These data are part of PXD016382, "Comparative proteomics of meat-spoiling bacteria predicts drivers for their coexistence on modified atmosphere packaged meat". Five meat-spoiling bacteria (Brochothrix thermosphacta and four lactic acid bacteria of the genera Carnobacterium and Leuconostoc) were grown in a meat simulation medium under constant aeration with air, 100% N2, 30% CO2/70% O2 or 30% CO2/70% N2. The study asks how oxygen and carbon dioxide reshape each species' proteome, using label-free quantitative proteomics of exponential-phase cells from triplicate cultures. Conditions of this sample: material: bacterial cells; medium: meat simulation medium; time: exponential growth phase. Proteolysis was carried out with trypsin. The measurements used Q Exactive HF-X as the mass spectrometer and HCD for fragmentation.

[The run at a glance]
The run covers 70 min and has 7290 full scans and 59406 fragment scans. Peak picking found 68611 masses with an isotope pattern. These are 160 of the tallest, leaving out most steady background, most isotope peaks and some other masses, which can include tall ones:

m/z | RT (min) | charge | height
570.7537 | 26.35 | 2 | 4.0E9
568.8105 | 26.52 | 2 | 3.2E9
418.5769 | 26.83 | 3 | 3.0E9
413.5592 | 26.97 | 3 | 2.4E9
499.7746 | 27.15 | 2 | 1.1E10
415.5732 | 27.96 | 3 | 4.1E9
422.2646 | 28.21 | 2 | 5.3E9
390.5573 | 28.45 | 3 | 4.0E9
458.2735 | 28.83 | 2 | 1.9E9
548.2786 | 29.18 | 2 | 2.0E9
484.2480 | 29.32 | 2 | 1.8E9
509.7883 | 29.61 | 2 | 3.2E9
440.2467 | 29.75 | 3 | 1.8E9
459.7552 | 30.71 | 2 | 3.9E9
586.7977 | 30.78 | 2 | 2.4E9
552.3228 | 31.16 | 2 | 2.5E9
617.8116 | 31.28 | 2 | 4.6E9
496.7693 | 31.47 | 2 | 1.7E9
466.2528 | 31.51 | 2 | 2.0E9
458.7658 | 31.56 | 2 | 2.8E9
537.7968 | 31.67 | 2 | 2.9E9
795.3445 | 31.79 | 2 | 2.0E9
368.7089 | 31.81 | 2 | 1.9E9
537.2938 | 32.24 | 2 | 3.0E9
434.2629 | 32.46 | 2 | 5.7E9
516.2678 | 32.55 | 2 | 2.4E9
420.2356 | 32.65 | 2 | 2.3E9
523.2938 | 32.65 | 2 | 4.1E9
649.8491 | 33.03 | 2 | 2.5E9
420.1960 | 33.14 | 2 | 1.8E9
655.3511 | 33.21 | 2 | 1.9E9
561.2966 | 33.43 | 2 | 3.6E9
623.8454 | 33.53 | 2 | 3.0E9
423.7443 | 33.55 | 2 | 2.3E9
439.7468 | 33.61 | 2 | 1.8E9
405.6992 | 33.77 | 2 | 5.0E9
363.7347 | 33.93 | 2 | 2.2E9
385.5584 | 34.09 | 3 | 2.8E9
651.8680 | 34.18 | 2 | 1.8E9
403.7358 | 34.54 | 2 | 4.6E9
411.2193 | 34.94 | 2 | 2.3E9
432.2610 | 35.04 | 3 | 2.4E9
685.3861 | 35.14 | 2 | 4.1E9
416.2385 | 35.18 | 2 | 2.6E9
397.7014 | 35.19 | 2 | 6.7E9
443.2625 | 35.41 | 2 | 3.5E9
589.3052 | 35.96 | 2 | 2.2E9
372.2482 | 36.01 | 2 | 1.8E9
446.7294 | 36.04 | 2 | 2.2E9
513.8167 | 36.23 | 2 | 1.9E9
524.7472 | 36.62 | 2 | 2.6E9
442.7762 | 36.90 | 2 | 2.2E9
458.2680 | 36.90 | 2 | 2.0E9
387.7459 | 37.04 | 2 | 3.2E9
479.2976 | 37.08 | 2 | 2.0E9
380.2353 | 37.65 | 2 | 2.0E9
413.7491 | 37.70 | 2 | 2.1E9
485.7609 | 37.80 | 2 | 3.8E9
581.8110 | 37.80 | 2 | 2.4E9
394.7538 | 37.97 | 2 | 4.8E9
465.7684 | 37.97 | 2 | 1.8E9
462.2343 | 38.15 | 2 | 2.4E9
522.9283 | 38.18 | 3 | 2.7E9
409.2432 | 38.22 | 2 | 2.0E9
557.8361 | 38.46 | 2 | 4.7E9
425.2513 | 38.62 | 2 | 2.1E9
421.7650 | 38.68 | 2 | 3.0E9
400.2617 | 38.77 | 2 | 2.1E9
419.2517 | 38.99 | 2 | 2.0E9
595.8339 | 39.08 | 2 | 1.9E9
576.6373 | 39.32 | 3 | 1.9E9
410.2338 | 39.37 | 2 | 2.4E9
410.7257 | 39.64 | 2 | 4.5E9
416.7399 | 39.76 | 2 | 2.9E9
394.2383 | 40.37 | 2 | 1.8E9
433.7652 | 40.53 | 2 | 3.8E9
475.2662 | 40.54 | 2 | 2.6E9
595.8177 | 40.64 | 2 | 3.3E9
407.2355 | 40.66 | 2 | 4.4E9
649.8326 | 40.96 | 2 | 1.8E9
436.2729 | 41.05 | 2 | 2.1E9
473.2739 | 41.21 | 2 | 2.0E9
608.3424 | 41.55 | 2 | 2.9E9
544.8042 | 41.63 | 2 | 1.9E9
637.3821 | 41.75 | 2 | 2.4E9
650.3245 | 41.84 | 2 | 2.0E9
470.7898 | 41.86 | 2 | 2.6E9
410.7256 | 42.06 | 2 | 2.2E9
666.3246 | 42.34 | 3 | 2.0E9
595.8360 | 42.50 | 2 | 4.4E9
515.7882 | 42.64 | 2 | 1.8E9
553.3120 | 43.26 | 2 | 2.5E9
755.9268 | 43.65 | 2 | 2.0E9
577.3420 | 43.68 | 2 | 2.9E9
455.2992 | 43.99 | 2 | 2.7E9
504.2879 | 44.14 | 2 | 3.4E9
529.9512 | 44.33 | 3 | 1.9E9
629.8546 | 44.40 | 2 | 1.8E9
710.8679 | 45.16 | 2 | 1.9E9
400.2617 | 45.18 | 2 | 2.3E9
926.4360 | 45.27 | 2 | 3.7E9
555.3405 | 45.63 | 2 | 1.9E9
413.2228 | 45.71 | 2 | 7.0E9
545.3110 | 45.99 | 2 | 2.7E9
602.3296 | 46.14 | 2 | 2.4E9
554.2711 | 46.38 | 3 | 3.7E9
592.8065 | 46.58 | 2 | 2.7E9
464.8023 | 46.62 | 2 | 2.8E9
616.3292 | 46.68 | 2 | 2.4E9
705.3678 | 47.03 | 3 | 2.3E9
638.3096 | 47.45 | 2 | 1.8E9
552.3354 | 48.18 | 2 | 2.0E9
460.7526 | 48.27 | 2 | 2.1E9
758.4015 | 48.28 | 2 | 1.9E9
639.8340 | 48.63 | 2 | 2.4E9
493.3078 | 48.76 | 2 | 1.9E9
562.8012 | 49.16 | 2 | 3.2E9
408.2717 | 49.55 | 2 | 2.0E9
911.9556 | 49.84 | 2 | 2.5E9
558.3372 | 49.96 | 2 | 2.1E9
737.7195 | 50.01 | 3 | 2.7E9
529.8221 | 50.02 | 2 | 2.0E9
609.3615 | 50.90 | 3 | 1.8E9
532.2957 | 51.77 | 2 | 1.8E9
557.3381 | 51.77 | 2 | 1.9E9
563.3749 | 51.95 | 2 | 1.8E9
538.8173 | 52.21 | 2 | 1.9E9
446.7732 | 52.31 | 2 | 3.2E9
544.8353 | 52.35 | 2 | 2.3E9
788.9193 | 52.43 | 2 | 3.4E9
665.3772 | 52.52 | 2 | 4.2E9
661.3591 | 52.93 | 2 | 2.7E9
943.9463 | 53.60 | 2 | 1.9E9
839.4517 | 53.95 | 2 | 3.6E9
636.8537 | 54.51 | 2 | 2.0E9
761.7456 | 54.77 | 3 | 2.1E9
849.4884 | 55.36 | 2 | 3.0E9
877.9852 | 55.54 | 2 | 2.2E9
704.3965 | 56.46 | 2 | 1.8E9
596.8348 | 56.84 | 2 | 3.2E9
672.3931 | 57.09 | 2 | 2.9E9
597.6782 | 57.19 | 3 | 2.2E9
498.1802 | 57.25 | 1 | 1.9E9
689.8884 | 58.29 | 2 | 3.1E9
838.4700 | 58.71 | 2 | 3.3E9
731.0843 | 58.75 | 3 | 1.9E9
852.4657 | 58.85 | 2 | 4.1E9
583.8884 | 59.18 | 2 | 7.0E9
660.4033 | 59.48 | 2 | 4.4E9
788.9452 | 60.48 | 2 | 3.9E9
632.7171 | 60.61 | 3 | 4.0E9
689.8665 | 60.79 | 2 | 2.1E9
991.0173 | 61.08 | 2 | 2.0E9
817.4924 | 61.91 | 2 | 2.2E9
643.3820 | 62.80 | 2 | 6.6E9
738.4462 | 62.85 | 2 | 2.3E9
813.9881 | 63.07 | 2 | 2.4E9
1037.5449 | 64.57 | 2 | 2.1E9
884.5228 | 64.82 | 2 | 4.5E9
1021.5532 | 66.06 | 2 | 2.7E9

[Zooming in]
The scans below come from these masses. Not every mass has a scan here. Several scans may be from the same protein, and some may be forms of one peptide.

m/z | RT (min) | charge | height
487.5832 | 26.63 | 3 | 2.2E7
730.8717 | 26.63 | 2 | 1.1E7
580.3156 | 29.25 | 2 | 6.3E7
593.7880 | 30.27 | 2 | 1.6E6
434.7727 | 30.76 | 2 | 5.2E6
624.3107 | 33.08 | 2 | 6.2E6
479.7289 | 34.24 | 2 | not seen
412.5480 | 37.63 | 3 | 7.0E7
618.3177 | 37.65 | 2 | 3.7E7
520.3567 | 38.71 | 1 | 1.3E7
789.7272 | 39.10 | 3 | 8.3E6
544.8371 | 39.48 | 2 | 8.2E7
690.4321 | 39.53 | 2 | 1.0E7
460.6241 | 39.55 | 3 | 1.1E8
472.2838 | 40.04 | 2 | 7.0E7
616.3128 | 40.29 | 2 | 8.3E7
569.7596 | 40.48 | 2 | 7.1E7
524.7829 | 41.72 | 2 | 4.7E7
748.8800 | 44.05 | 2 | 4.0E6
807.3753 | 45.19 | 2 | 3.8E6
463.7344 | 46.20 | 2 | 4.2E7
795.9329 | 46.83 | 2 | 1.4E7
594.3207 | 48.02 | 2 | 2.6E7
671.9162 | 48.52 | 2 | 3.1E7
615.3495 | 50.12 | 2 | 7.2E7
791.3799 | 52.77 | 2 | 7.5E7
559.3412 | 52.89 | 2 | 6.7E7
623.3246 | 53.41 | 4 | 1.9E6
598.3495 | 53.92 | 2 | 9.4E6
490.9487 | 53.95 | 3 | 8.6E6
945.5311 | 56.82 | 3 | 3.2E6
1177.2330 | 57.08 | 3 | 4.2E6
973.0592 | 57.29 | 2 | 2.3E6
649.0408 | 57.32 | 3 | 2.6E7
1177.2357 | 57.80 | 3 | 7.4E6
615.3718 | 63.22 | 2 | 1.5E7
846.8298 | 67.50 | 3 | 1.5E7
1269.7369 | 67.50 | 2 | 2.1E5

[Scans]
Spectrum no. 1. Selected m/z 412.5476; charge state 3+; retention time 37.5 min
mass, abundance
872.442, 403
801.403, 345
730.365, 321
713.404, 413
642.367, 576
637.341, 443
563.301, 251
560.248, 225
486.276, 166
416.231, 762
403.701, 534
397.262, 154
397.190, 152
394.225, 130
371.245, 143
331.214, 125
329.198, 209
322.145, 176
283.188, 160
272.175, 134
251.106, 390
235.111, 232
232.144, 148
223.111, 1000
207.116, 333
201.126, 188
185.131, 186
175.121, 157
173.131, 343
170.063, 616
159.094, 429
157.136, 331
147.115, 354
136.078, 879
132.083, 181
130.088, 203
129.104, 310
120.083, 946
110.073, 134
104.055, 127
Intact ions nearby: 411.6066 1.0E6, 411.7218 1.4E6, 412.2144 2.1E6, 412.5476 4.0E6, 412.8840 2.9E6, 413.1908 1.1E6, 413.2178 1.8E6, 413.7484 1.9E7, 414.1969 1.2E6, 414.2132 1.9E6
Annotation: 147.115: y_1 +K, 397.262: y_3 +HL, 730.365: y_6 +SMD, 801.403: y_7 +A, 872.442: y_8 +A, 201.126: b_2 +IS, 129.104: y_1-H2O, 130.088: y_1-NH3, 173.131: a_2, 322.145: internal-SYA, 104.055: imm M, 110.073: imm H, 136.078: imm Y
Potential peptides:
1. ISYAASMDHLK (very high, 99%)

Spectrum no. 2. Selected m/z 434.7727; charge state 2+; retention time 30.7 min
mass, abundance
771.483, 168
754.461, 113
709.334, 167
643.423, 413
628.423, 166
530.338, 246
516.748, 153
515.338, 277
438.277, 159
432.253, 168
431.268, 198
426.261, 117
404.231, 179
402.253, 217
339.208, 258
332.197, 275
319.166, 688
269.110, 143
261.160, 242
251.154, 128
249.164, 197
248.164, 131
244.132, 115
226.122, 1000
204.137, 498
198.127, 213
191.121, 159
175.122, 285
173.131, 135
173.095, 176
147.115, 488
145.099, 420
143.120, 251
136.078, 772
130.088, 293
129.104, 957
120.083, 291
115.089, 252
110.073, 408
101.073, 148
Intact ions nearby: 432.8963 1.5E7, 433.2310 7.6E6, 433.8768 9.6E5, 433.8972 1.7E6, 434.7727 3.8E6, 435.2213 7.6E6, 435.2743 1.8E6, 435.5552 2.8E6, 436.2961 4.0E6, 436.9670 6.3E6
Annotation: 147.115: y_1 +K, 261.160: y_2 +N, 332.197: y_3 +A, 431.268: y_4 +V, 530.338: y_5 +V, 643.423: y_6 +I, 771.483: y_7 +Q, 226.122: b_2 +PQ, 339.208: b_3 +I, 438.277: b_4 +V, 129.104: y_1-H2O, 130.088: y_1-NH3, 244.132: y_2-NH3, 754.461: y_7-NH3, 198.127: a_2, 426.261: parent-NH3^2, 101.073: imm Q
Potential peptides:
1. PQIVVANK (very high, 99%)

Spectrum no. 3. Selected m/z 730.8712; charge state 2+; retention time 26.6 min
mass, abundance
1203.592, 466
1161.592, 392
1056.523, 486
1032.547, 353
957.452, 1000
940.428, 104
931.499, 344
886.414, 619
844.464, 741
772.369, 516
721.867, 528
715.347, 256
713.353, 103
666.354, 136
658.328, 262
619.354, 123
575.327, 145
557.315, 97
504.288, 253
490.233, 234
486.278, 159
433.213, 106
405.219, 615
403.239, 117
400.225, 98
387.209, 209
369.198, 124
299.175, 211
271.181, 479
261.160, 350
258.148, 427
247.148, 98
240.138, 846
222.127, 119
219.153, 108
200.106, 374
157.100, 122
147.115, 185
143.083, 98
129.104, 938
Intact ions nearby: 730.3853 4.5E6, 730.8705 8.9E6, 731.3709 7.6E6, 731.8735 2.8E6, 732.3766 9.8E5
Annotation: 147.115: y_1 +K, 261.160: y_3 +GG, 433.213: y_5 +GD, 490.233: y_6 +G, 658.328: y_8 +PA, 715.347: y_9 +G, 772.369: y_10 +G, 886.414: y_11 +N, 957.452: y_12 +A, 1056.523: y_13 +V, 1203.592: y_14 +F, 666.354: y_15^2 +K, 258.148: b_2 +EK, 405.219: b_3 +F, 504.288: b_4 +V, 575.327: b_5 +A, 129.104: y_1-H2O, 940.428: y_12-NH3, 240.138: b_2-H2O, 387.209: b_3-H2O, 486.278: b_4-H2O, 557.315: b_5-H2O, 721.867: parent-H2O^2, 219.153: internal-FV-CO, 247.148: internal-FV
Potential peptides:
1. EKFVANGGPAGGDGGK (very high, 99%)
Likely interfering peptide: AAGVETSPQGSTVQK [z=2] - 143.083: b_2, 200.106: b_3, 299.175: b_4, 619.354: y_6, 713.353: b_8, 844.464: y_8, 931.499: y_9, 1032.547: y_10, 1161.592: y_11

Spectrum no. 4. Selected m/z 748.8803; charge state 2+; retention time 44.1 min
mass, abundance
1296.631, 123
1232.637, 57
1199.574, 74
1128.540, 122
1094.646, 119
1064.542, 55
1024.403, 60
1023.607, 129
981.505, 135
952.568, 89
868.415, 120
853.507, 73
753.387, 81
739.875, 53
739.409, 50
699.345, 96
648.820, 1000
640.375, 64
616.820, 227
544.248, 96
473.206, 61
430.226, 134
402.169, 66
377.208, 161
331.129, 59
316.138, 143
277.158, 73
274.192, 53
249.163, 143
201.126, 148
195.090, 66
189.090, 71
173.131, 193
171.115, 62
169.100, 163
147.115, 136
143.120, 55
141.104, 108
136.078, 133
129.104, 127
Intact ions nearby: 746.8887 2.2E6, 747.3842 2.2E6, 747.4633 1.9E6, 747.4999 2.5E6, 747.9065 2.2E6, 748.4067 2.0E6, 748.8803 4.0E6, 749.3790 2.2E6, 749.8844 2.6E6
Annotation: 147.115: y_1 +K, 377.208: y_3 +TE, 753.387: y_6 +NYV, 868.415: y_7 +D, 981.505: y_8 +L, 1128.540: y_9 +M[Oxidation], 1199.574: y_10 +A, 1296.631: y_11 +P, 648.820: y_11^2, 699.345: y_12^2 +T, 201.126: b_2 +VT, 129.104: y_1-H2O, 1064.542: y_9-CH4SO, 1232.637: y_11-CH4SO, 616.820: y_11-CH4SO^2, 173.131: a_2, 739.875: parent-H2O^2, 141.104: internal-PA-CO, 169.100: internal-PA, 316.138: internal-PAM[Oxidation], 544.248: internal-PAM[Oxidation]LD, 136.078: imm Y
Potential peptides:
1. VTPAM[Oxidation]LDNYVTEK (very high, 99%)

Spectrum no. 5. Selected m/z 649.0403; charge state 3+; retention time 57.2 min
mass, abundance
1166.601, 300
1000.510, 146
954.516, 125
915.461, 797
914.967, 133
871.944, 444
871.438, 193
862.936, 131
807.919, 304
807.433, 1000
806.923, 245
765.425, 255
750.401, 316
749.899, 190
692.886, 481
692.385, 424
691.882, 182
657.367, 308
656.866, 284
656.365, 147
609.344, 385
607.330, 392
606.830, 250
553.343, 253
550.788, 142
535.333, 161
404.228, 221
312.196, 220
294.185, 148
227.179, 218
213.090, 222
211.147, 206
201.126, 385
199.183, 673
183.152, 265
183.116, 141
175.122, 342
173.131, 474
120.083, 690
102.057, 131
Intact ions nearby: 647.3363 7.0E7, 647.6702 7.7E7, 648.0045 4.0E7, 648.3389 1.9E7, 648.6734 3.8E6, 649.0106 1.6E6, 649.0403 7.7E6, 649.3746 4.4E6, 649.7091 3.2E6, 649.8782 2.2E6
Annotation: 609.344: y_5, 404.228: y_7^2 +PT, 954.516: y_8 +F, 1166.601: y_10 +PD, 227.179: b_2 +II, 692.385: y_6-H2O, 199.183: a_2, 294.185: internal-PLT-H2O, 312.196: internal-PLT, 553.343: internal-PLTLGA, 120.083: imm F
Potential peptides:
1. IIPLTLGAPDFPTPDHIK (high, 90%)

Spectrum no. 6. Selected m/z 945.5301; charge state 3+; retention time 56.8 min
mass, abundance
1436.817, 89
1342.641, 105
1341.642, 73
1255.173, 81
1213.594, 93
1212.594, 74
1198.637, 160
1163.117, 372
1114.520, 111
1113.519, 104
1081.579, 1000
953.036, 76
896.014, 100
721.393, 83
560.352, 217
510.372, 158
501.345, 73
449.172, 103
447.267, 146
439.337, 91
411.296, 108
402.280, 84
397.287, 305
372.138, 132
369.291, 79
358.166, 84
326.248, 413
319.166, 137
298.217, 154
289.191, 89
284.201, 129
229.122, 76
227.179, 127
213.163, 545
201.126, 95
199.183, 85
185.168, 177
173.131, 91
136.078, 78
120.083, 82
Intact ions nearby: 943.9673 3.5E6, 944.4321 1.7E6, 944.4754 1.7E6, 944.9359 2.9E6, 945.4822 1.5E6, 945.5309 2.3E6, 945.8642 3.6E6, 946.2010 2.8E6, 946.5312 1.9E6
Annotation: 289.191: y_3 +AAK, 402.280: y_4 +L, 501.345: y_5 +V, 1436.817: y_13, 896.014: y_17^2, 953.036: y_18^2 +N, 1081.579: y_20^2 +PC[Carbamidomethyl], 1163.117: y_21^2 +Y, 1198.637: y_22^2 +A, 1255.173: y_23^2 +L, 213.163: b_2 +VL, 326.248: b_3 +I, 439.337: b_4 +L, 510.372: b_5 +A, 201.126: y_2-NH3, 185.168: a_2, 199.183: internal-LI-CO, 227.179: internal-LI, 284.201: internal-AIV, 298.217: internal-ILA, 372.138: internal-PC[Carbamidomethyl]N, 397.287: internal-AIVL, 136.078: imm Y
Potential peptides:
1. VLILAYPC[Carbamidomethyl]NPTGVTYTKEEAIVLAAK (high, 90%)

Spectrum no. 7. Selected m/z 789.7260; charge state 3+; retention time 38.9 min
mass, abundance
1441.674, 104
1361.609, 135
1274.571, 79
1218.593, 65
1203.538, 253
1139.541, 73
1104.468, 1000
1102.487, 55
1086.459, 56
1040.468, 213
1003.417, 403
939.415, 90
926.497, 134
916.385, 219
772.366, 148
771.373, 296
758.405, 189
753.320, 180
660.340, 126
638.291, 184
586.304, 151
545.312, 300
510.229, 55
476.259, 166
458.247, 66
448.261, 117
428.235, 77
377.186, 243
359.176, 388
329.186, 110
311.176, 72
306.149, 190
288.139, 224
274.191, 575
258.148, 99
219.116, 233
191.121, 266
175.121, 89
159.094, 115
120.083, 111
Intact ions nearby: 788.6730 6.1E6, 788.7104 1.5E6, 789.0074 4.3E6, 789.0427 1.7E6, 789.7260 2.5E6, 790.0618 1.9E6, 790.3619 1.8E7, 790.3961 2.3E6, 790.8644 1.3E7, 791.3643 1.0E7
Annotation: 175.121: y_1 +R, 586.304: y_5, 772.366: y_7 +GE, 1102.487: y_10 +SEN, 1441.674: y_13 +PEI, 476.259: b_4, 758.405: b_7 +PAN, 428.235: b_8^2 +P, 926.497: b_9 +A, 120.083: imm F
Potential peptides:
1. RFATPANPAPEISENGEPGQER (high, 90%)
Likely interfering peptide: AFSAVTSYDGAM[Oxidation]TDK [z=2] - 219.116: b_2, 306.149: b_3, 377.186: b_4, 510.229: y_4, 638.291: y_6, 753.320: y_7, 916.385: y_8, 1003.417: y_9, 1104.468: y_10, 1203.538: y_11, 1274.571: y_12, 1361.609: y_13

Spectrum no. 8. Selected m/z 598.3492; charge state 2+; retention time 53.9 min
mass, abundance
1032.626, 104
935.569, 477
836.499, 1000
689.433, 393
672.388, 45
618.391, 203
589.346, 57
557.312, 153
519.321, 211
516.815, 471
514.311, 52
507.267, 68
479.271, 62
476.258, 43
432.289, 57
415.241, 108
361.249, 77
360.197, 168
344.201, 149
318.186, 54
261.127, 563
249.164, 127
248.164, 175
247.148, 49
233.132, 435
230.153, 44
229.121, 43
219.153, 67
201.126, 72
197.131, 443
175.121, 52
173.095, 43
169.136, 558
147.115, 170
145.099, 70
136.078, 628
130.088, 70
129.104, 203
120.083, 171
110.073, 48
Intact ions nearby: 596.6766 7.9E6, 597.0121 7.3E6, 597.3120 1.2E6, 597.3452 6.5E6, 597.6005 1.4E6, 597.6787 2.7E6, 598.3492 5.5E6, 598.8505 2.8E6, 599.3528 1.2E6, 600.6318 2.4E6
Annotation: 147.115: y_1 +K, 248.164: y_2 +T, 361.249: y_3 +L, 432.289: y_4 +A, 519.321: y_5 +S, 618.391: y_6 +V, 689.433: y_7 +A, 836.499: y_8 +F, 935.569: y_9 +V, 1032.626: y_10 +P, 516.815: y_10^2, 261.127: b_2 +YP, 360.197: b_3 +V, 507.267: b_4 +F, 129.104: y_1-H2O, 130.088: y_1-NH3, 230.153: y_2-H2O, 233.132: a_2, 479.271: a_4, 589.346: parent-H2O^2, 169.136: internal-PV-CO, 197.131: internal-PV, 219.153: internal-VF-CO, 247.148: internal-VF, 318.186: internal-VFA, 344.201: internal-PVF, 415.241: internal-PVFA, 514.311: internal-PVFAV, 120.083: imm F, 136.078: imm Y
Potential peptides:
1. YPVFAVSALTK (very high, 99%)

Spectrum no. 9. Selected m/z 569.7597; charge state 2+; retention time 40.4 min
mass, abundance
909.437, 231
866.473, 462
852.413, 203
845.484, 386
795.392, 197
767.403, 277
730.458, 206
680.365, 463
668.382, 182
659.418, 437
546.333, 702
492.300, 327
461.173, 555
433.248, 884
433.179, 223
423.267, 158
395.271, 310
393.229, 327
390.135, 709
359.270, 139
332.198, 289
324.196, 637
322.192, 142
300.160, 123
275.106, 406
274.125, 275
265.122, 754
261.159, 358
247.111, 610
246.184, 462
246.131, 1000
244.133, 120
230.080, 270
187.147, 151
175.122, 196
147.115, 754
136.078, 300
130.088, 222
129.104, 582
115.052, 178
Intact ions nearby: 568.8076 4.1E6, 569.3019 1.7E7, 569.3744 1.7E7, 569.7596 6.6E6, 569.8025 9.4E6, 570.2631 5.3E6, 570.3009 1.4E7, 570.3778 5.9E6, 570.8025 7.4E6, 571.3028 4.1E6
Annotation: 175.122: y_1 +R, 322.192: y_2 +F, 393.229: y_3 +A, 492.300: y_4 +V, 680.365: y_6 +GM, 795.392: y_7 +D, 852.413: y_8 +G, 909.437: y_9 +G, 115.052: b_2 +GG, 230.080: b_3 +D
Potential peptides:
1. GGDGGDGMVAFR (very high, 99%)
Likely interfering peptide: EYDALITANK [z=2] - 147.115: y_1, 261.159: y_2, 332.198: y_3, 433.248: y_4, 546.333: y_5, 659.418: y_6, 730.458: y_7, 845.484: y_8

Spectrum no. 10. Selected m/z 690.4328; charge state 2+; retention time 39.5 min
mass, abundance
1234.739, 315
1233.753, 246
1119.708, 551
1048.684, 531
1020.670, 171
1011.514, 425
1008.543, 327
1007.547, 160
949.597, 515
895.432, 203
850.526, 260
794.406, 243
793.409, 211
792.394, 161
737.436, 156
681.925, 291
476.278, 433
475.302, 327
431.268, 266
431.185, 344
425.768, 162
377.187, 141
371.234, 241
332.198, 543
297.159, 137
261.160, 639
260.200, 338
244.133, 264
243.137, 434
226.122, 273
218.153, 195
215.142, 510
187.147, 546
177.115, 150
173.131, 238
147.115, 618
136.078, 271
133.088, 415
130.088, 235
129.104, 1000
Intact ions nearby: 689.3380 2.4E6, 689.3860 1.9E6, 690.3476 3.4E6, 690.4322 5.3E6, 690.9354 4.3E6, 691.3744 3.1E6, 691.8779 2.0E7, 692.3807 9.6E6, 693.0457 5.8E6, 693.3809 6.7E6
Against scan 2, the neutral mass is about 511.32 Da heavier. Shared peaks include scan 2's y_1, y_2, y_3 and y_4. Shifted by that mass: scan 2's b_2 to 737.436 (b_6 here), b_3 to 850.526 (b_7 here), b_4 to 949.597 (b_8 here).
Annotation: 147.115: y_1 +K, 261.160: y_2 +N, 332.198: y_3 +A, 431.268: y_4 +V, 737.436: b_6, 850.526: b_7 +I, 425.768: b_7^2, 949.597: b_8 +V, 475.302: b_8^2, 1119.708: b_10 +VA, 1233.753: b_11 +N, 129.104: y_1-H2O, 130.088: y_1-NH3, 244.133: y_2-NH3, 681.925: parent-NH3^2
Potential peptides:
1. LLERPQIVVANK (very high, 98%)

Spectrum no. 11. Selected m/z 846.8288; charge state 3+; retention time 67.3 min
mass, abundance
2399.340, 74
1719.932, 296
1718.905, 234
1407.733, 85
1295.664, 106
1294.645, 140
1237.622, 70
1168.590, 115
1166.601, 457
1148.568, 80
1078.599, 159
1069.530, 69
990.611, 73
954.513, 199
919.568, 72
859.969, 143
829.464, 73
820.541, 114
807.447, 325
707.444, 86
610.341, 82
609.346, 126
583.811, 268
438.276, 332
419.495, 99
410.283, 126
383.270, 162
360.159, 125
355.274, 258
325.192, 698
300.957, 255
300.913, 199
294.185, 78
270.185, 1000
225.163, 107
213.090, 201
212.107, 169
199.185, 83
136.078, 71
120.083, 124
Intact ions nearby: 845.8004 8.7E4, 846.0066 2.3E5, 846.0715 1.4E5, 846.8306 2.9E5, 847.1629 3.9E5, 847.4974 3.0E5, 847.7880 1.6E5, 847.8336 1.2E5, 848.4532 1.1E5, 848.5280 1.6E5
Against scan 5, the neutral mass is about 593.37 Da heavier. Recurring here: that scan's y_5, y_8 and y_10. Shifted by that mass: that scan's b_2 to 820.541 (b_8 here).
Annotation: 609.346: y_5, 807.447: y_7 +PT, 954.513: y_8 +F, 1069.530: y_9 +D, 1166.601: y_10 +P, 583.811: y_10^2, 1237.622: y_11 +A, 1294.645: y_12 +G, 1407.733: y_13 +L, 1718.905: y_16 +PLT, 859.969: y_16^2, 1078.599: y_20^2, 270.185: b_3 +VGI, 383.270: b_4 +I, 707.444: b_7 +PNI, 820.541: b_8 +I, 1148.568: y_10-H2O, 355.274: a_4, 212.107: internal-PN, 213.090: internal-PD, 325.192: internal-IPN, 360.159: internal-PDF, 438.276: internal-IIPN, 120.083: imm F
Potential peptides:
1. VGIIPNIIPLTLGAPDFPTPDHIK (very high, 99%)

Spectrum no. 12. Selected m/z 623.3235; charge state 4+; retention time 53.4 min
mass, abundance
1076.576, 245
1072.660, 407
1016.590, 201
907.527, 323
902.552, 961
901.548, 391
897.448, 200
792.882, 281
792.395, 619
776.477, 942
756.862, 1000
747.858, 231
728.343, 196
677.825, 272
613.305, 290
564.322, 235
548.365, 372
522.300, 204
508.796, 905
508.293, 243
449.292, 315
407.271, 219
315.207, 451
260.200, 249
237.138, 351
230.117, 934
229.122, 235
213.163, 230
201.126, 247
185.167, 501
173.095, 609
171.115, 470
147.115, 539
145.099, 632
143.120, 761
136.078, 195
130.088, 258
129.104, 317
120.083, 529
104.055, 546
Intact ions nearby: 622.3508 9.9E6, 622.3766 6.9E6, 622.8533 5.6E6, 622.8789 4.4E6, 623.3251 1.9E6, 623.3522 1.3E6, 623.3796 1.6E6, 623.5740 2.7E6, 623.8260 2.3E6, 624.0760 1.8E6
Annotation: 147.115: y_1 +K, 260.200: y_2 +L, 407.271: y_3 +F, 522.300: y_4 +D, 897.448: y_7 +PYD, 613.305: y_10^2 +GRD, 677.825: y_11^2 +E, 756.862: y_13^2 +GT, 213.163: b_2 +VI, 449.292: b_4 +VH, 548.365: b_5 +V, 776.477: b_7 +ID, 907.527: b_8 +M, 129.104: y_1-H2O, 130.088: y_1-NH3, 747.858: y_13-H2O^2, 185.167: a_2, 201.126: internal-ID-CO, 229.122: internal-ID, 230.117: internal-AGT, 237.138: internal-VH, 104.055: imm M, 120.083: imm F, 136.078: imm Y
Potential peptides:
1. VIVHVIDMAGTEGRDPYDDFLK (very high, 99%)

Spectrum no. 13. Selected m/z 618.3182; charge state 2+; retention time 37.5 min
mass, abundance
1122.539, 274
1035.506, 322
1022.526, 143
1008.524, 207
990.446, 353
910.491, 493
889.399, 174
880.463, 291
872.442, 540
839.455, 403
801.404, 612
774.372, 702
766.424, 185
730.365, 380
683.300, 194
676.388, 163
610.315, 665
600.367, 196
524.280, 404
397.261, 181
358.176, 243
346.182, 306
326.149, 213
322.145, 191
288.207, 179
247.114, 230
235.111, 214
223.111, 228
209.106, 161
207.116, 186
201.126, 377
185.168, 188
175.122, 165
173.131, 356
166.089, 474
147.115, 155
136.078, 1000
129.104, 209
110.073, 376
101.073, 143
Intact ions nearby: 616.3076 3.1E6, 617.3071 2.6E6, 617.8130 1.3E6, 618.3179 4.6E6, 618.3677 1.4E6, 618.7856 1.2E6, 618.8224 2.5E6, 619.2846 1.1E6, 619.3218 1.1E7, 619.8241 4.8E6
Same neutral mass as scan 1, in a different charge state and at about the same time. Shared peaks include scan 1's b_2, y_1, y_3, y_6, y_7 and y_8.
Annotation: 147.115: y_1 +K, 397.261: y_3 +HL, 730.365: y_6 +SMD, 801.404: y_7 +A, 872.442: y_8 +A, 1035.506: y_9 +Y, 1122.539: y_10 +S, 201.126: b_2 +IS, 129.104: y_1-H2O, 346.182: b_3-H2O, 173.131: a_2, 322.145: internal-SYA, 110.073: imm H, 136.078: imm Y
Potential peptides:
1. ISYAASMDHLK (very high, 99%)

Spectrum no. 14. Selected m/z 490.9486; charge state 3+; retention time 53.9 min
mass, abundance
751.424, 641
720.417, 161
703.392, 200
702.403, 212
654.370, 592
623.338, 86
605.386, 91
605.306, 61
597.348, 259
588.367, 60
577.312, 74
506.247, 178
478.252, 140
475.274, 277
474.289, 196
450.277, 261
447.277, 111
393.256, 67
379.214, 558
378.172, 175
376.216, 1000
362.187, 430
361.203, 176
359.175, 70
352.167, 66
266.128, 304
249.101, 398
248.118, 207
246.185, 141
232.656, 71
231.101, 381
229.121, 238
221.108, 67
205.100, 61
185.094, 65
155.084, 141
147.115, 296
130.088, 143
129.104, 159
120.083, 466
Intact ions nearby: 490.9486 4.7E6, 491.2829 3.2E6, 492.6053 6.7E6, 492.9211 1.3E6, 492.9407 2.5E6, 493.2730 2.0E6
Annotation: 147.115: y_1 +K, 246.185: y_2 +V, 393.256: y_3 +F, 450.277: y_4 +G, 597.348: y_5 +F, 654.370: y_6 +G, 751.424: y_7 +P, 376.216: y_7^2, 266.128: b_2 +QH, 379.214: b_3 +I, 605.386: b_5 +IL, 720.417: b_6 +D, 129.104: y_1-H2O, 130.088: y_1-NH3, 248.118: b_2-H2O, 249.101: b_2-NH3, 361.203: b_3-H2O, 362.187: b_3-NH3, 474.289: b_4-H2O, 475.274: b_4-NH3, 702.403: b_6-H2O, 703.392: b_6-NH3, 155.084: internal-PG, 205.100: internal-GF, 229.121: internal-LD, 359.175: internal-PGFG, 506.247: internal-PGFGF, 120.083: imm F
Potential peptides:
1. QHIILDPGFGFVK (very high, 99%)

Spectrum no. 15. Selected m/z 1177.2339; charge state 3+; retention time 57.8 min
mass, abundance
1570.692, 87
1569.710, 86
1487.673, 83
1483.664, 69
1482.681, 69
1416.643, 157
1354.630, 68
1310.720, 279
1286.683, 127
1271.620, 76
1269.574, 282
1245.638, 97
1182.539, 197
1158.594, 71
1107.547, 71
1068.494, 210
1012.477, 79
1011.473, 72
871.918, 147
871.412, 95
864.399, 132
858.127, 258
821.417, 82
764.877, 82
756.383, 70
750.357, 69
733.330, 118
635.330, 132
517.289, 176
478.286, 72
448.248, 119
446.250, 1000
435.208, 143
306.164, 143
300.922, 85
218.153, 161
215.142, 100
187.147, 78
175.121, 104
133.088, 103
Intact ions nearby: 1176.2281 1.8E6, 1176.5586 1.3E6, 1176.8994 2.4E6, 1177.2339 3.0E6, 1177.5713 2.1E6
Annotation: 175.121: y_1 +R, 306.164: y_2 +M, 435.208: y_3 +E, 635.330: y_5 +SL, 750.357: y_6 +D, 864.399: y_7 +N, 1011.473: y_8 +F, 1068.494: y_9 +G, 1182.539: y_10 +N, 1269.574: y_11 +S, 1416.643: y_12 +F, 1487.673: y_13 +A, 478.286: b_4, 733.330: y_6-NH3, 1482.681: b_28-NH3^2, 1012.477: y_8 iso1
Potential peptides:
1. IHQVTTTC[Carbamidomethyl]ATSISQIAAEEAFSNGFNDSLEMR selected as M+1 (very high, 98%)

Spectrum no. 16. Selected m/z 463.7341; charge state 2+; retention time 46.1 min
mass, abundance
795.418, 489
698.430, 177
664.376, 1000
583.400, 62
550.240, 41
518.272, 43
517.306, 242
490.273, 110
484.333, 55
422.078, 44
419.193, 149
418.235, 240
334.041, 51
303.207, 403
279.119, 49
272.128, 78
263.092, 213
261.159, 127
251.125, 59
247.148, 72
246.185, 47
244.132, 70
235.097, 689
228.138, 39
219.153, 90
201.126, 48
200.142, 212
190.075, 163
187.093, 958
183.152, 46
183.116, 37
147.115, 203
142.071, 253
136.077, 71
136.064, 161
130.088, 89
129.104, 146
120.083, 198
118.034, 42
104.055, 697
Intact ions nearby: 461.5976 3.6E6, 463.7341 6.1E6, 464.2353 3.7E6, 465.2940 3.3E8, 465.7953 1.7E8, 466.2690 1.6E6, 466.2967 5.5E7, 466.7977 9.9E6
Annotation: 147.115: y_1 +K, 246.185: y_2 +V, 303.207: y_3 +G, 418.235: y_4 +D, 517.306: y_5 +V, 664.376: y_6 +F, 795.418: y_7 +M, 263.092: b_2 +MM, 129.104: y_1-H2O, 130.088: y_1-NH3, 235.097: a_2, 219.153: internal-FV-CO, 247.148: internal-FV, 251.125: internal-MF-CO, 272.128: internal-VDG, 279.119: internal-MF, 104.055: imm M, 120.083: imm F
Potential peptides:
1. MMFVDGVK (very high, 99%)

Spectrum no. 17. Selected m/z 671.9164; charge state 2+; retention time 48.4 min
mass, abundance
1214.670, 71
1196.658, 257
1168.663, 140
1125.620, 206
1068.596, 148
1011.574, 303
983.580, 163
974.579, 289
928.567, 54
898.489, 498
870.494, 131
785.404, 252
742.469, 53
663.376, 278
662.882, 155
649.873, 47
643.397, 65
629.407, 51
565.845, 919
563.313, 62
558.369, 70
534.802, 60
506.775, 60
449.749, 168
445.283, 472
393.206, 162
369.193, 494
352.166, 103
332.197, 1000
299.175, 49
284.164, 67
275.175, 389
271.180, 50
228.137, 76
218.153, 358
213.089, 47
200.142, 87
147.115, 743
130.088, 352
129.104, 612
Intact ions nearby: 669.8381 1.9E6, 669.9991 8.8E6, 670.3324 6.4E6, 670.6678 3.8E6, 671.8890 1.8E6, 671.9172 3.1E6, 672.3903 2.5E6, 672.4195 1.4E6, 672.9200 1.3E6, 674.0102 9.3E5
Annotation: 147.115: y_1 +K, 643.397: y_6, 742.469: y_7 +V, 928.567: y_9 +SV, 130.088: y_1-NH3, 284.164: b_3-H2O
Potential peptides:
1. STLLSVVTAARPK (moderate, 70%)

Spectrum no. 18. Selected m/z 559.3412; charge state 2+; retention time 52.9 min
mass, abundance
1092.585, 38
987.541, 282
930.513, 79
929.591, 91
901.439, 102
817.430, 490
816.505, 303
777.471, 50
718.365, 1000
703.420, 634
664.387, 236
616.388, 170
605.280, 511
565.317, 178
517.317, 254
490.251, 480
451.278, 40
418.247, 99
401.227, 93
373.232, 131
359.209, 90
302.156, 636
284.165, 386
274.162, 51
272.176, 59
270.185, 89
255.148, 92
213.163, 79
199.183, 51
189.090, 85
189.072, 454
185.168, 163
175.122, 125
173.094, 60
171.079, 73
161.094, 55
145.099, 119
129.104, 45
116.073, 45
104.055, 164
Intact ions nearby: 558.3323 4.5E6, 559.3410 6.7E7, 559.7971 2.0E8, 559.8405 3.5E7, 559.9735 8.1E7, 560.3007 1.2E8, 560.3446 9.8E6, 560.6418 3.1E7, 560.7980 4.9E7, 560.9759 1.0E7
Annotation: 175.122: y_1 +R, 418.247: y_4 +TAA, 517.317: y_5 +V, 616.388: y_6 +V, 703.420: y_7 +S, 816.505: y_8 +L, 929.591: y_9 +L, 189.090: b_2 +ST, 171.079: b_2-H2O, 284.165: b_3-H2O, 161.094: a_2
Potential peptides:
1. STLLSVVTAAR (very high, 99%)

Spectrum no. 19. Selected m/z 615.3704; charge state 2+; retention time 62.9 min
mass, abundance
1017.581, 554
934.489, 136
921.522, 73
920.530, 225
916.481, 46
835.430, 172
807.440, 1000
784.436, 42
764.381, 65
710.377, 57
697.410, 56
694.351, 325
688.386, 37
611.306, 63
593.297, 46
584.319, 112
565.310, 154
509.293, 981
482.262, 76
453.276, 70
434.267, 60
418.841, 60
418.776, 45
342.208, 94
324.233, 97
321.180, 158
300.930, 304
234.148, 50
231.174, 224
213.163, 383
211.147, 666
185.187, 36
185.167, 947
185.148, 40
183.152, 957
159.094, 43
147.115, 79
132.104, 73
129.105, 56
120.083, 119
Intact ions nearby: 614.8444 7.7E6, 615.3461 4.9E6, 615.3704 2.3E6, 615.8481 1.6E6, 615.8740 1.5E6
Annotation: 147.115: y_1 +K, 234.148: y_2 +S, 321.180: y_3 +S, 434.267: y_4 +I, 565.310: y_5 +M, 694.351: y_6 +E, 807.440: y_7 +I, 920.530: y_8 +I, 1017.581: y_9 +P, 509.293: y_9^2, 213.163: b_2 +VL, 129.105: y_1-H2O, 185.167: a_2, 183.152: internal-LP-CO, 211.147: internal-LP, 324.233: internal-LPI, 453.276: internal-PIIE, 584.319: internal-PIIEM, 697.410: internal-PIIEMI
Potential peptides:
1. VLPIIEMISSK (very high, 99%)

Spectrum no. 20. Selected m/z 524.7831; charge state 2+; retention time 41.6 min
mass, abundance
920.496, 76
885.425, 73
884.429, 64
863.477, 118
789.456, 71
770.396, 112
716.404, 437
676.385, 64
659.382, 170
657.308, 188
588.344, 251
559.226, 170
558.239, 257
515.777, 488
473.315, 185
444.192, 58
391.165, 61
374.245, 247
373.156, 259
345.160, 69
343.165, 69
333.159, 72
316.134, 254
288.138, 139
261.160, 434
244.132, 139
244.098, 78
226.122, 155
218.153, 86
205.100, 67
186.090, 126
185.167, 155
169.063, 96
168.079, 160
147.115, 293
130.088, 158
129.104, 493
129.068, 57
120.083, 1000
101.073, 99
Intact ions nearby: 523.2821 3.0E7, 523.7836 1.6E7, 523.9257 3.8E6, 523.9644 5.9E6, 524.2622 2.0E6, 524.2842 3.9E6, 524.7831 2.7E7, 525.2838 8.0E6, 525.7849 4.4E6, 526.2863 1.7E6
Annotation: 147.115: y_1 +K, 261.160: y_2 +N, 374.245: y_3 +L, 473.315: y_4 +V, 588.344: y_5 +D, 659.382: y_6 +A, 716.404: y_7 +G, 863.477: y_8 +F, 920.496: y_9 +G, 186.090: b_2 +QG, 333.159: b_3 +F, 129.104: y_1-H2O, 130.088: y_1-NH3, 244.132: y_2-NH3, 168.079: b_2-H2O, 169.063: b_2-NH3, 316.134: b_3-NH3, 373.156: b_4-NH3, 444.192: b_5-NH3, 558.239: b_6-H2O, 559.226: b_6-NH3, 657.308: b_7-H2O, 770.396: b_8-H2O, 885.425: b_9-NH3, 101.073: a_1, 515.777: parent-H2O^2, 129.068: internal-GA, 205.100: internal-GF, 244.098: internal-GAD, 343.165: internal-GADV, 391.165: internal-FGAD, 120.083: imm F
Potential peptides:
1. QGFGADVLNK (very high, 99%)

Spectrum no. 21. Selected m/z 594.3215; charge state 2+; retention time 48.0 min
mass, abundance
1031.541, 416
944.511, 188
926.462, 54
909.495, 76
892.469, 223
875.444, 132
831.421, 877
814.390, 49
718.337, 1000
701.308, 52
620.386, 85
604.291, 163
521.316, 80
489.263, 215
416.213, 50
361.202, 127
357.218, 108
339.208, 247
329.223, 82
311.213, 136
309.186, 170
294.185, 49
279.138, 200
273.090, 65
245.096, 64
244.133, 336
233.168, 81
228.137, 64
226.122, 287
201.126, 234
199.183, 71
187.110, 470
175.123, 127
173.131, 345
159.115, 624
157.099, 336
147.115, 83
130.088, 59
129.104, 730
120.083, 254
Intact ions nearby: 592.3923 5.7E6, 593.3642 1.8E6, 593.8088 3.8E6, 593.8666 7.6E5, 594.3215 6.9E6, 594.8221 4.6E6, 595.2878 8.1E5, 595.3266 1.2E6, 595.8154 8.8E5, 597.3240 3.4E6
Annotation: 175.123: y_1 +R, 361.202: y_2 +W, 489.263: y_3 +Q, 604.291: y_4 +D, 718.337: y_5 +N, 831.421: y_6 +I, 416.213: y_6^2, 944.511: y_7 +L, 1031.541: y_8 +S, 157.099: b_2 +GV, 244.133: b_3 +S, 357.218: b_4 +L, 701.308: y_5-NH3, 814.390: y_6-NH3, 226.122: b_3-H2O, 339.208: b_4-H2O, 129.104: a_2, 329.223: a_4, 159.115: internal-VS-CO, 173.131: internal-SL-CO, 187.110: internal-VS, 201.126: internal-SL, 228.137: internal-IN
Potential peptides:
1. GVSLINDQWR (very high, 99%)

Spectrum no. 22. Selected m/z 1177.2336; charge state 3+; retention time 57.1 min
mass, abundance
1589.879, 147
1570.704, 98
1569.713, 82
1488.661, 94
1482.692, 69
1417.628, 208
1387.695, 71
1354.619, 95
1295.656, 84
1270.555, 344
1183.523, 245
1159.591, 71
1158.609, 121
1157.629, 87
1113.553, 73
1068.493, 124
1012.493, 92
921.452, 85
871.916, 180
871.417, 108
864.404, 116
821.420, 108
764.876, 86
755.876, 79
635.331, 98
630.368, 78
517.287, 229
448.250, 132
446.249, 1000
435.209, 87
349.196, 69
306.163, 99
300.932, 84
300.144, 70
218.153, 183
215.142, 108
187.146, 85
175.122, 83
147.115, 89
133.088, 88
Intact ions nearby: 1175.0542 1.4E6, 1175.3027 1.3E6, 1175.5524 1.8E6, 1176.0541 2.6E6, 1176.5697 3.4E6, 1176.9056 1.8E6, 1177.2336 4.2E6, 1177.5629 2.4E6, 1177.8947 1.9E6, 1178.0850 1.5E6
Annotation: 175.122: y_1 +R, 306.163: y_2 +M, 435.209: y_3 +E, 635.331: y_5 +SL, 864.404: y_7 +ND, 1068.493: y_9 +GF, 1183.523: y_10 +N[Deamidated], 1270.555: y_11 +S, 1417.628: y_12 +F, 1488.661: y_13 +A, 1012.493: b_9, 1113.553: b_10 +T, 764.876: b_14^2, 821.420: b_15^2 +I, 1295.656: b_12-H2O, 755.876: b_14-H2O^2, 1482.692: b_28-H2O^2
Potential peptides:
1. IHQVTTTC[Carbamidomethyl]ATSISQIAAEEAFSN[Deamidated]GFNDSLEMR (high, 90%)

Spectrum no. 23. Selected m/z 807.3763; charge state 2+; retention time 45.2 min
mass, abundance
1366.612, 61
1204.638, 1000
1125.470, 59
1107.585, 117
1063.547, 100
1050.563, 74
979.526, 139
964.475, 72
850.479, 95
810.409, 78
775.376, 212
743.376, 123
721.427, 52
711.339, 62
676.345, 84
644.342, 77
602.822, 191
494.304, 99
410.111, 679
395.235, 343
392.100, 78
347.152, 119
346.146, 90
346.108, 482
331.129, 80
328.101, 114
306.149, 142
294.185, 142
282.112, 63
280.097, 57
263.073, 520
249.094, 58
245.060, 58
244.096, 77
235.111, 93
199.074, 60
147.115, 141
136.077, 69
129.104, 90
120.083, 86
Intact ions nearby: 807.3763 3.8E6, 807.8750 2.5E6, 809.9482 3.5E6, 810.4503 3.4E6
Annotation: 147.115: y_1 +K, 294.185: y_2 +F, 395.235: y_3 +T, 494.304: y_4 +V, 850.479: y_7 +ENL, 979.526: y_8 +E, 1050.563: y_9 +A, 1107.585: y_10 +G, 1204.638: y_11 +P, 602.822: y_11^2, 676.345: y_12^2 +M[Oxidation], 263.073: b_2 +M[Oxidation]D, 410.111: b_3 +M[Oxidation], 129.104: y_1-H2O, 644.342: y_12-CH4SO^2, 199.074: b_2-CH4SO, 245.060: b_2-H2O, 392.100: b_3-H2O, 775.376: parent-CH4SO^2, 244.096: internal-EN, 120.083: imm F
Potential peptides:
1. M[Oxidation]DM[Oxidation]PGAEENLVTFK (very high, 99%)

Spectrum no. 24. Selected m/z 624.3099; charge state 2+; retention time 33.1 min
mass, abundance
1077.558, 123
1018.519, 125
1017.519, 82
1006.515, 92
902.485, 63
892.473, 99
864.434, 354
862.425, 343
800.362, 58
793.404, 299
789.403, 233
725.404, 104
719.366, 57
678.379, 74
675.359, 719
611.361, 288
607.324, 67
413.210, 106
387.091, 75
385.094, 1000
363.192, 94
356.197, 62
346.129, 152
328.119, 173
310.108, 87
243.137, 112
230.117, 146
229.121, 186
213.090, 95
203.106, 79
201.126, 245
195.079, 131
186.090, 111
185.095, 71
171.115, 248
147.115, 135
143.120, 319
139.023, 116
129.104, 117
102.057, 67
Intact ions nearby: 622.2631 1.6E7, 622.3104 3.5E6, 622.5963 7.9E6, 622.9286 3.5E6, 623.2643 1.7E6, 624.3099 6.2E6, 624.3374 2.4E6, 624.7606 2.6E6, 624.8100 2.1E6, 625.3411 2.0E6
Annotation: 147.115: y_1 +K, 675.359: y_6, 789.403: y_7 +N, 902.485: y_8 +L, 1017.519: y_9 +D, 346.129: b_3 +ETD, 129.104: y_1-H2O, 611.361: y_6-CH4SO, 725.404: y_7-CH4SO, 213.090: b_2-H2O, 328.119: b_3-H2O, 102.057: a_1, 203.106: a_2
Potential peptides:
1. ETDLNPNM[Oxidation]GIK (very high, 99%)

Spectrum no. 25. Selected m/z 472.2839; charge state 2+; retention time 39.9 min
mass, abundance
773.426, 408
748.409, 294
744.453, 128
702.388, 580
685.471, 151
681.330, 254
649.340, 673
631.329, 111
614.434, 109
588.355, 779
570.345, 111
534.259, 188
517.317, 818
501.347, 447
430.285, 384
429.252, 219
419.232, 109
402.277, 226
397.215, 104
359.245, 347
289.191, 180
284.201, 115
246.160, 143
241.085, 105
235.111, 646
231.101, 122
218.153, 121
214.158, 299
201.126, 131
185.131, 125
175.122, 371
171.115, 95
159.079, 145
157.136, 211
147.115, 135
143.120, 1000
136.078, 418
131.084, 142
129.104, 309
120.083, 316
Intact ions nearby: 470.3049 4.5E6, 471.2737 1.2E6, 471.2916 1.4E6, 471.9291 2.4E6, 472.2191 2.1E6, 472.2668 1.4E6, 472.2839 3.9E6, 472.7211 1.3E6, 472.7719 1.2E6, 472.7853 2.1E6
Compared with scan 6, this peptide measures about 1891.02 Da lighter. The peaks in common include scan 6's y_3, y_4 and y_5.
Annotation: 147.115: y_1 +K, 218.153: y_2 +A, 289.191: y_3 +A, 402.277: y_4 +L, 501.347: y_5 +V, 614.434: y_6 +I, 685.471: y_7 +A, 129.104: y_1-H2O, 201.126: y_2-NH3, 241.085: b_2-H2O, 231.101: a_2
Potential peptides:
1. EEAIVLAAK (high, 90%)

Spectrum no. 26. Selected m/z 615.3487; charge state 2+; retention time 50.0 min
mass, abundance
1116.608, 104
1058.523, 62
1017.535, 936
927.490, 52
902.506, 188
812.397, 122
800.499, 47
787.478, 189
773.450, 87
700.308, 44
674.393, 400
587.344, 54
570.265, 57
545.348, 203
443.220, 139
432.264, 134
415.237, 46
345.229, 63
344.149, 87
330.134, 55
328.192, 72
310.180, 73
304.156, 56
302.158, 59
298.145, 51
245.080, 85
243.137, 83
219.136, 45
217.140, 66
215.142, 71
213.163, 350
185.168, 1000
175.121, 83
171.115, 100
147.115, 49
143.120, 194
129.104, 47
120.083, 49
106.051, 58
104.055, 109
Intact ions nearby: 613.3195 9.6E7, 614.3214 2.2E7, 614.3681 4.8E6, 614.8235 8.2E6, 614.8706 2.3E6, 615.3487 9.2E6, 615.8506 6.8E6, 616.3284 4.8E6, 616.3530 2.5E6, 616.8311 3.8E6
Annotation: 175.121: y_1 +R, 345.229: y_3 +GI, 432.264: y_4 +S, 545.348: y_5 +I, 674.393: y_6 +E, 787.478: y_7 +I, 902.506: y_8 +D, 1017.535: y_9 +D, 1116.608: y_10 +V, 213.163: b_2 +LV, 328.192: b_3 +D, 443.220: b_4 +D, 415.237: y_4-NH3, 310.180: b_3-H2O, 185.168: a_2, 143.120: internal-GI-CO, 171.115: internal-GI, 215.142: internal-IE-CO, 243.137: internal-IE, 330.134: internal-VDD, 344.149: internal-DDI
Potential peptides:
1. LVDDIEISGIR (very high, 99%)

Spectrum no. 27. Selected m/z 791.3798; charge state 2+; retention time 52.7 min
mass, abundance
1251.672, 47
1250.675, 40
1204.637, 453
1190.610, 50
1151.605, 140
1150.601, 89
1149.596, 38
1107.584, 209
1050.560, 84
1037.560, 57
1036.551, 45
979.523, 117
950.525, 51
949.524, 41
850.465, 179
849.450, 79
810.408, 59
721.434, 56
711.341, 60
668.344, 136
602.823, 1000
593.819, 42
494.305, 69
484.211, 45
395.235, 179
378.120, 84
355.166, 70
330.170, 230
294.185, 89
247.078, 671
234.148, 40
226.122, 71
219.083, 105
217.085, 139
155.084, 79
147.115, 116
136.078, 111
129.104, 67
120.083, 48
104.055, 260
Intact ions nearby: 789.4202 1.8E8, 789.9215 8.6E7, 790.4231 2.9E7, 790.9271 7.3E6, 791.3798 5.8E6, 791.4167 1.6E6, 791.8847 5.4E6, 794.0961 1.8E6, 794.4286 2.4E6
Compared with scan 23, the neutral mass is about 31.99 Da lighter. Recurring here: scan 23's y_2, y_3, y_4, y_8, y_9, y_10, y_11 and y_11^2. Shifted by that mass: scan 23's b_3 to 378.120.
Annotation: 147.115: y_1 +K, 294.185: y_2 +F, 395.235: y_3 +T, 494.305: y_4 +V, 721.434: y_6 +NL, 979.523: y_8 +EE, 1050.560: y_9 +A, 1107.584: y_10 +G, 1204.637: y_11 +P, 602.823: y_11^2, 668.344: y_12^2 +M, 247.078: b_2 +MD, 378.120: b_3 +M, 129.104: y_1-H2O, 593.819: y_11-H2O^2, 219.083: a_2, 155.084: internal-PG, 226.122: internal-PGA, 355.166: internal-PGAE, 484.211: internal-PGAEE, 104.055: imm M, 120.083: imm F
Potential peptides:
1. MDMPGAEENLVTFK (very high, 99%)

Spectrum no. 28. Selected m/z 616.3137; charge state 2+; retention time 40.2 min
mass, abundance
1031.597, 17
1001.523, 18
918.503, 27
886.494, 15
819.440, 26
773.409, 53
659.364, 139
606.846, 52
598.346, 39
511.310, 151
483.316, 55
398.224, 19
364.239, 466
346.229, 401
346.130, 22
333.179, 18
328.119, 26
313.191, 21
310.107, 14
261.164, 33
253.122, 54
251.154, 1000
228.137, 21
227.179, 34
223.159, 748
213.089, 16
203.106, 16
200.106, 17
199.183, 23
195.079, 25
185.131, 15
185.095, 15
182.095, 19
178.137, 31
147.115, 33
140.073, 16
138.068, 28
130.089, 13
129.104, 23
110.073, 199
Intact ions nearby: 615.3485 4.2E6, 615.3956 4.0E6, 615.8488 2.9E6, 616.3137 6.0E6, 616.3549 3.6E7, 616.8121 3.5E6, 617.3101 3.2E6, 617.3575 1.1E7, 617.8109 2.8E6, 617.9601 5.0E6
Against scan 24, the neutral mass is about 15.99 Da lighter. Recurring here: that scan's b_3 and y_1. Moved by the same mass: scan 24's y_6 to 659.364, y_7 to 773.409, y_8 to 886.494, y_9 to 1001.523.
Annotation: 147.115: y_1 +K, 659.364: y_6, 773.409: y_7 +N, 886.494: y_8 +L, 1001.523: y_9 +D, 346.130: b_3 +ETD, 129.104: y_1-H2O, 130.089: y_1-NH3, 213.089: b_2-H2O, 328.119: b_3-H2O, 203.106: a_2
Potential peptides:
1. ETDLNPNMGIK (high, 90%)

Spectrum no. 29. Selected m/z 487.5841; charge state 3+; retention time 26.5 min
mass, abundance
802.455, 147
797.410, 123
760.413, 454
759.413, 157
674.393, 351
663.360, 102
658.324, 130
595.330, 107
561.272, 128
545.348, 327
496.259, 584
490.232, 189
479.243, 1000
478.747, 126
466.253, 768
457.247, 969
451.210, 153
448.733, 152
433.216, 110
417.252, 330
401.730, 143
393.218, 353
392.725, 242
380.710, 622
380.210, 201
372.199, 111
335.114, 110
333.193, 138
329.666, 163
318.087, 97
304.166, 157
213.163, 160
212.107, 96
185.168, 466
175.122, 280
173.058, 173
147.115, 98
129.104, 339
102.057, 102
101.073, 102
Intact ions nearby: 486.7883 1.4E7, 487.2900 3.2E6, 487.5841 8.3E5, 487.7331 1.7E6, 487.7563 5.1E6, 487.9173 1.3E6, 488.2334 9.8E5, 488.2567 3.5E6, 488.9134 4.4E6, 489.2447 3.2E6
The same neutral mass as scan 3, in a different charge state and at about the same time. Shared peaks include scan 3's y_1, y_6 and y_8.
Annotation: 147.115: y_1 +K, 490.232: y_6, 561.272: y_7 +A, 658.324: y_8 +P, 329.666: y_8^2, 129.104: y_1-H2O, 102.057: a_1
Potential peptides:
1. EKFVANGGPAGGDGGK (high, 90%)

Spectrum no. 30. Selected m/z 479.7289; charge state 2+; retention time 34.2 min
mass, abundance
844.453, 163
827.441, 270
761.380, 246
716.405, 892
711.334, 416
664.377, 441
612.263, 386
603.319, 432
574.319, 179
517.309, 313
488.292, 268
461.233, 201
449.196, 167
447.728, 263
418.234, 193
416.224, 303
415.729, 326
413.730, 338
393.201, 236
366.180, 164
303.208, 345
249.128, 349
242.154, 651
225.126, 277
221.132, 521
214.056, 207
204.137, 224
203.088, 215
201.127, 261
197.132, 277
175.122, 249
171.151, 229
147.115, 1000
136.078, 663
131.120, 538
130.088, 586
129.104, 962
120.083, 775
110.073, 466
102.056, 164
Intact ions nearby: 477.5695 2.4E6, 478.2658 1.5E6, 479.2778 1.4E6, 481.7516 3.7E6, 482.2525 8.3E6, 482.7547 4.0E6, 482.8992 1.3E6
Against scan 16, this peptide measures about 31.99 Da heavier. Shared peaks include scan 16's y_1, y_3, y_4 and y_6.
Annotation: 147.115: y_1 +K, 303.208: y_3 +GV, 418.234: y_4 +D, 664.377: y_6 +FV, 130.088: y_1-NH3, 120.083: imm F
Potential peptides:
1. M[Oxidation]M[Oxidation]FVDGVK (very high, 99%)

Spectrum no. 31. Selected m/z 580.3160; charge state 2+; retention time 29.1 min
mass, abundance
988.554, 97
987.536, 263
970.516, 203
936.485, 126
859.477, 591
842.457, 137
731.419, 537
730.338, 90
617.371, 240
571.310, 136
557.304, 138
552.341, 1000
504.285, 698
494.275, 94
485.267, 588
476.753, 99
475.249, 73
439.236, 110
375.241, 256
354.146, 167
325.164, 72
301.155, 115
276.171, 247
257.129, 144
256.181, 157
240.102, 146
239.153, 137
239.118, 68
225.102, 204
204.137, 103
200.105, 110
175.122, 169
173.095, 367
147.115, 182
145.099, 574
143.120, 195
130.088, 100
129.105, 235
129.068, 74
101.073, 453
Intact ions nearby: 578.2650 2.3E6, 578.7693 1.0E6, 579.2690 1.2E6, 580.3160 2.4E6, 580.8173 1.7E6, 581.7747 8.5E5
Annotation: 175.122: y_1 +R, 276.171: y_2 +T, 375.241: y_3 +V, 504.285: y_4 +E, 617.371: y_5 +I, 731.419: y_6 +N, 859.477: y_7 +Q, 987.536: y_8 +Q, 494.275: y_8^2, 173.095: b_2 +TA, 301.155: b_3 +Q, 842.457: y_7-NH3, 970.516: y_8-NH3, 485.267: y_8-H2O^2, 145.099: a_2, 571.310: parent-H2O^2, 200.105: internal-AQ, 257.129: internal-QQ, 101.073: imm Q
Potential peptides:
1. TAQQNIEVTR (very high, 99%)

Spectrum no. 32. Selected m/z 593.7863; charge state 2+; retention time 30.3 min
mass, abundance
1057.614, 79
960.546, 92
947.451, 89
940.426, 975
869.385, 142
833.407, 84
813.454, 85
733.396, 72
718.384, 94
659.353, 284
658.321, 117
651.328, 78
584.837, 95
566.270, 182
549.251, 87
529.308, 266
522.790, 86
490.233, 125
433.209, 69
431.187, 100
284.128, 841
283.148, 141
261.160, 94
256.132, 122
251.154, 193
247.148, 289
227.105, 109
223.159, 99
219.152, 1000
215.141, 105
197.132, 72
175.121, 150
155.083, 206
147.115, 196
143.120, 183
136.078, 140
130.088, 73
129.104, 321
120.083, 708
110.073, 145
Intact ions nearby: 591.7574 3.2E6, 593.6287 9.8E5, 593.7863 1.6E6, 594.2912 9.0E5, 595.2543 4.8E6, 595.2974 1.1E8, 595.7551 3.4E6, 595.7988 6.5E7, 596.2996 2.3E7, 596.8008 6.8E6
Relative to scan 3, the neutral mass is about 274.17 Da lighter. The peaks in common include scan 3's y_1, y_3, y_5, y_6 and y_8.
Annotation: 147.115: y_1 +K, 261.160: y_3 +GG, 433.209: y_5 +GD, 490.233: y_6 +G, 658.321: y_8 +PA, 869.385: y_11 +N[Ammonia-loss]GG, 940.426: y_12 +A, 247.148: b_2 +FV, 129.104: y_1-H2O, 130.088: y_1-NH3, 219.152: a_2, 155.083: internal-GP, 120.083: imm F
Potential peptides:
1. FVAN[Ammonia-loss]GGPAGGDGGK (moderate, 70%)

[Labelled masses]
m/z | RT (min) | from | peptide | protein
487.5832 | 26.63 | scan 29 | EKFVANGGPAGGDGGK | obgE
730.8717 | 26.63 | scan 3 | EKFVANGGPAGGDGGK | obgE
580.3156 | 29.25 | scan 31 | TAQQNIEVTR | folP
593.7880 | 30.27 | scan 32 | FVAN[Ammonia-loss]GGPAGGDGGK (uncertain) | obgE, if the peptide is right
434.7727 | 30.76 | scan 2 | PQIVVANK | obgE
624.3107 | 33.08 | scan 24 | ETDLNPNM[Oxidation]GIK | DUF2653 domain-containing protein (A0A2X0QK04)
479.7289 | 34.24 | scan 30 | M[Oxidation]M[Oxidation]FVDGVK | obgE
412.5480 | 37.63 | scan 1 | ISYAASMDHLK | dapX
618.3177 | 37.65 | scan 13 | ISYAASMDHLK | dapX
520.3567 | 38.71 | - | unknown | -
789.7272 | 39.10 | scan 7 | RFATPANPAPEISENGEPGQER | obgE
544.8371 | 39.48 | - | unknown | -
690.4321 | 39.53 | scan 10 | LLERPQIVVANK | obgE
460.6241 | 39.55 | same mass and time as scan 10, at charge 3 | LLERPQIVVANK | obgE
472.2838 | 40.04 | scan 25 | EEAIVLAAK | dapX
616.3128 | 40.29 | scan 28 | ETDLNPNMGIK | DUF2653 domain-containing protein (A0A2X0QK04)
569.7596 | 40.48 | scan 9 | GGDGGDGMVAFR | obgE
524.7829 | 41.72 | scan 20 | QGFGADVLNK | DUF2653 domain-containing protein (A0A2X0QK04)
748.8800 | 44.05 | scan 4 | VTPAM[Oxidation]LDNYVTEK | dapX
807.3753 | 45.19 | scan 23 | M[Oxidation]DM[Oxidation]PGAEENLVTFK | obgE
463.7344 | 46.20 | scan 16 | MMFVDGVK | obgE
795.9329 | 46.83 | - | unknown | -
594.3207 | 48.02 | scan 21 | GVSLINDQWR | folP
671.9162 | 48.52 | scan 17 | STLLSVVTAARPK (uncertain) | obgE, if the peptide is right
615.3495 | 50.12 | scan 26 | LVDDIEISGIR | dapX
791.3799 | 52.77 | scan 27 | MDMPGAEENLVTFK | obgE
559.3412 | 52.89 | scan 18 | STLLSVVTAAR | obgE
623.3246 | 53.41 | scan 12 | VIVHVIDMAGTEGRDPYDDFLK | obgE
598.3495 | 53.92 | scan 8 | YPVFAVSALTK | obgE
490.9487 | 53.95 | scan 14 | QHIILDPGFGFVK | folP
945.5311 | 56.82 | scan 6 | VLILAYPC[Carbamidomethyl]NPTGVTYTKEEAIVLAAK | dapX
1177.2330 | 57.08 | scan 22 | IHQVTTTC[Carbamidomethyl]ATSISQIAAEEAFSN[Deamidated]GFNDSLEMR | dapX
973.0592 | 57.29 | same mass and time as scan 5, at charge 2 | IIPLTLGAPDFPTPDHIK | dapX
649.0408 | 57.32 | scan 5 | IIPLTLGAPDFPTPDHIK | dapX
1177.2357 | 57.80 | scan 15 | IHQVTTTC[Carbamidomethyl]ATSISQIAAEEAFSNGFNDSLEMR selected as M+1 | dapX
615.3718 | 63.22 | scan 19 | VLPIIEMISSK | folP
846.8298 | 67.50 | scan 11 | VGIIPNIIPLTLGAPDFPTPDHIK | dapX
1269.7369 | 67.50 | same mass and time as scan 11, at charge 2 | VGIIPNIIPLTLGAPDFPTPDHIK | dapX

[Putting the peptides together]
- Scans 1, 4, 5, 6, 11, 13, 15, 22, 25 and 26: 8 peptides of Aminotransferase (dapX, A0A2X0QQA9). These scans cover residues 8-18, 24-47, 149-161, 164-189, 256-287 and 360-370 of its 384 residues.
- Scans 2, 3, 7, 8, 9, 10, 12, 16, 18, 23, 27, 29 and 30: 10 peptides of GTPase Obg (obgE, A0A2X0QI09). These scans cover residues 1-8, 13-24, 26-41, 129-150, 173-183, 240-261, 273-298 and 305-315 of its 428 residues. Scans 17 and 32 may belong here too.
- Scans 14, 19, 21 and 31: 4 peptides of Dihydropteroate synthase (folP, A0A1D2M0A4). These scans cover residues 74-84, 106-115 and 170-192 of its 271 residues.
- Scans 20, 24 and 28: 2 peptides of DUF2653 domain-containing protein (BTBSAS_40068, A0A2X0QK04). These scans cover residues 227-236 and 260-270 of its 284 residues.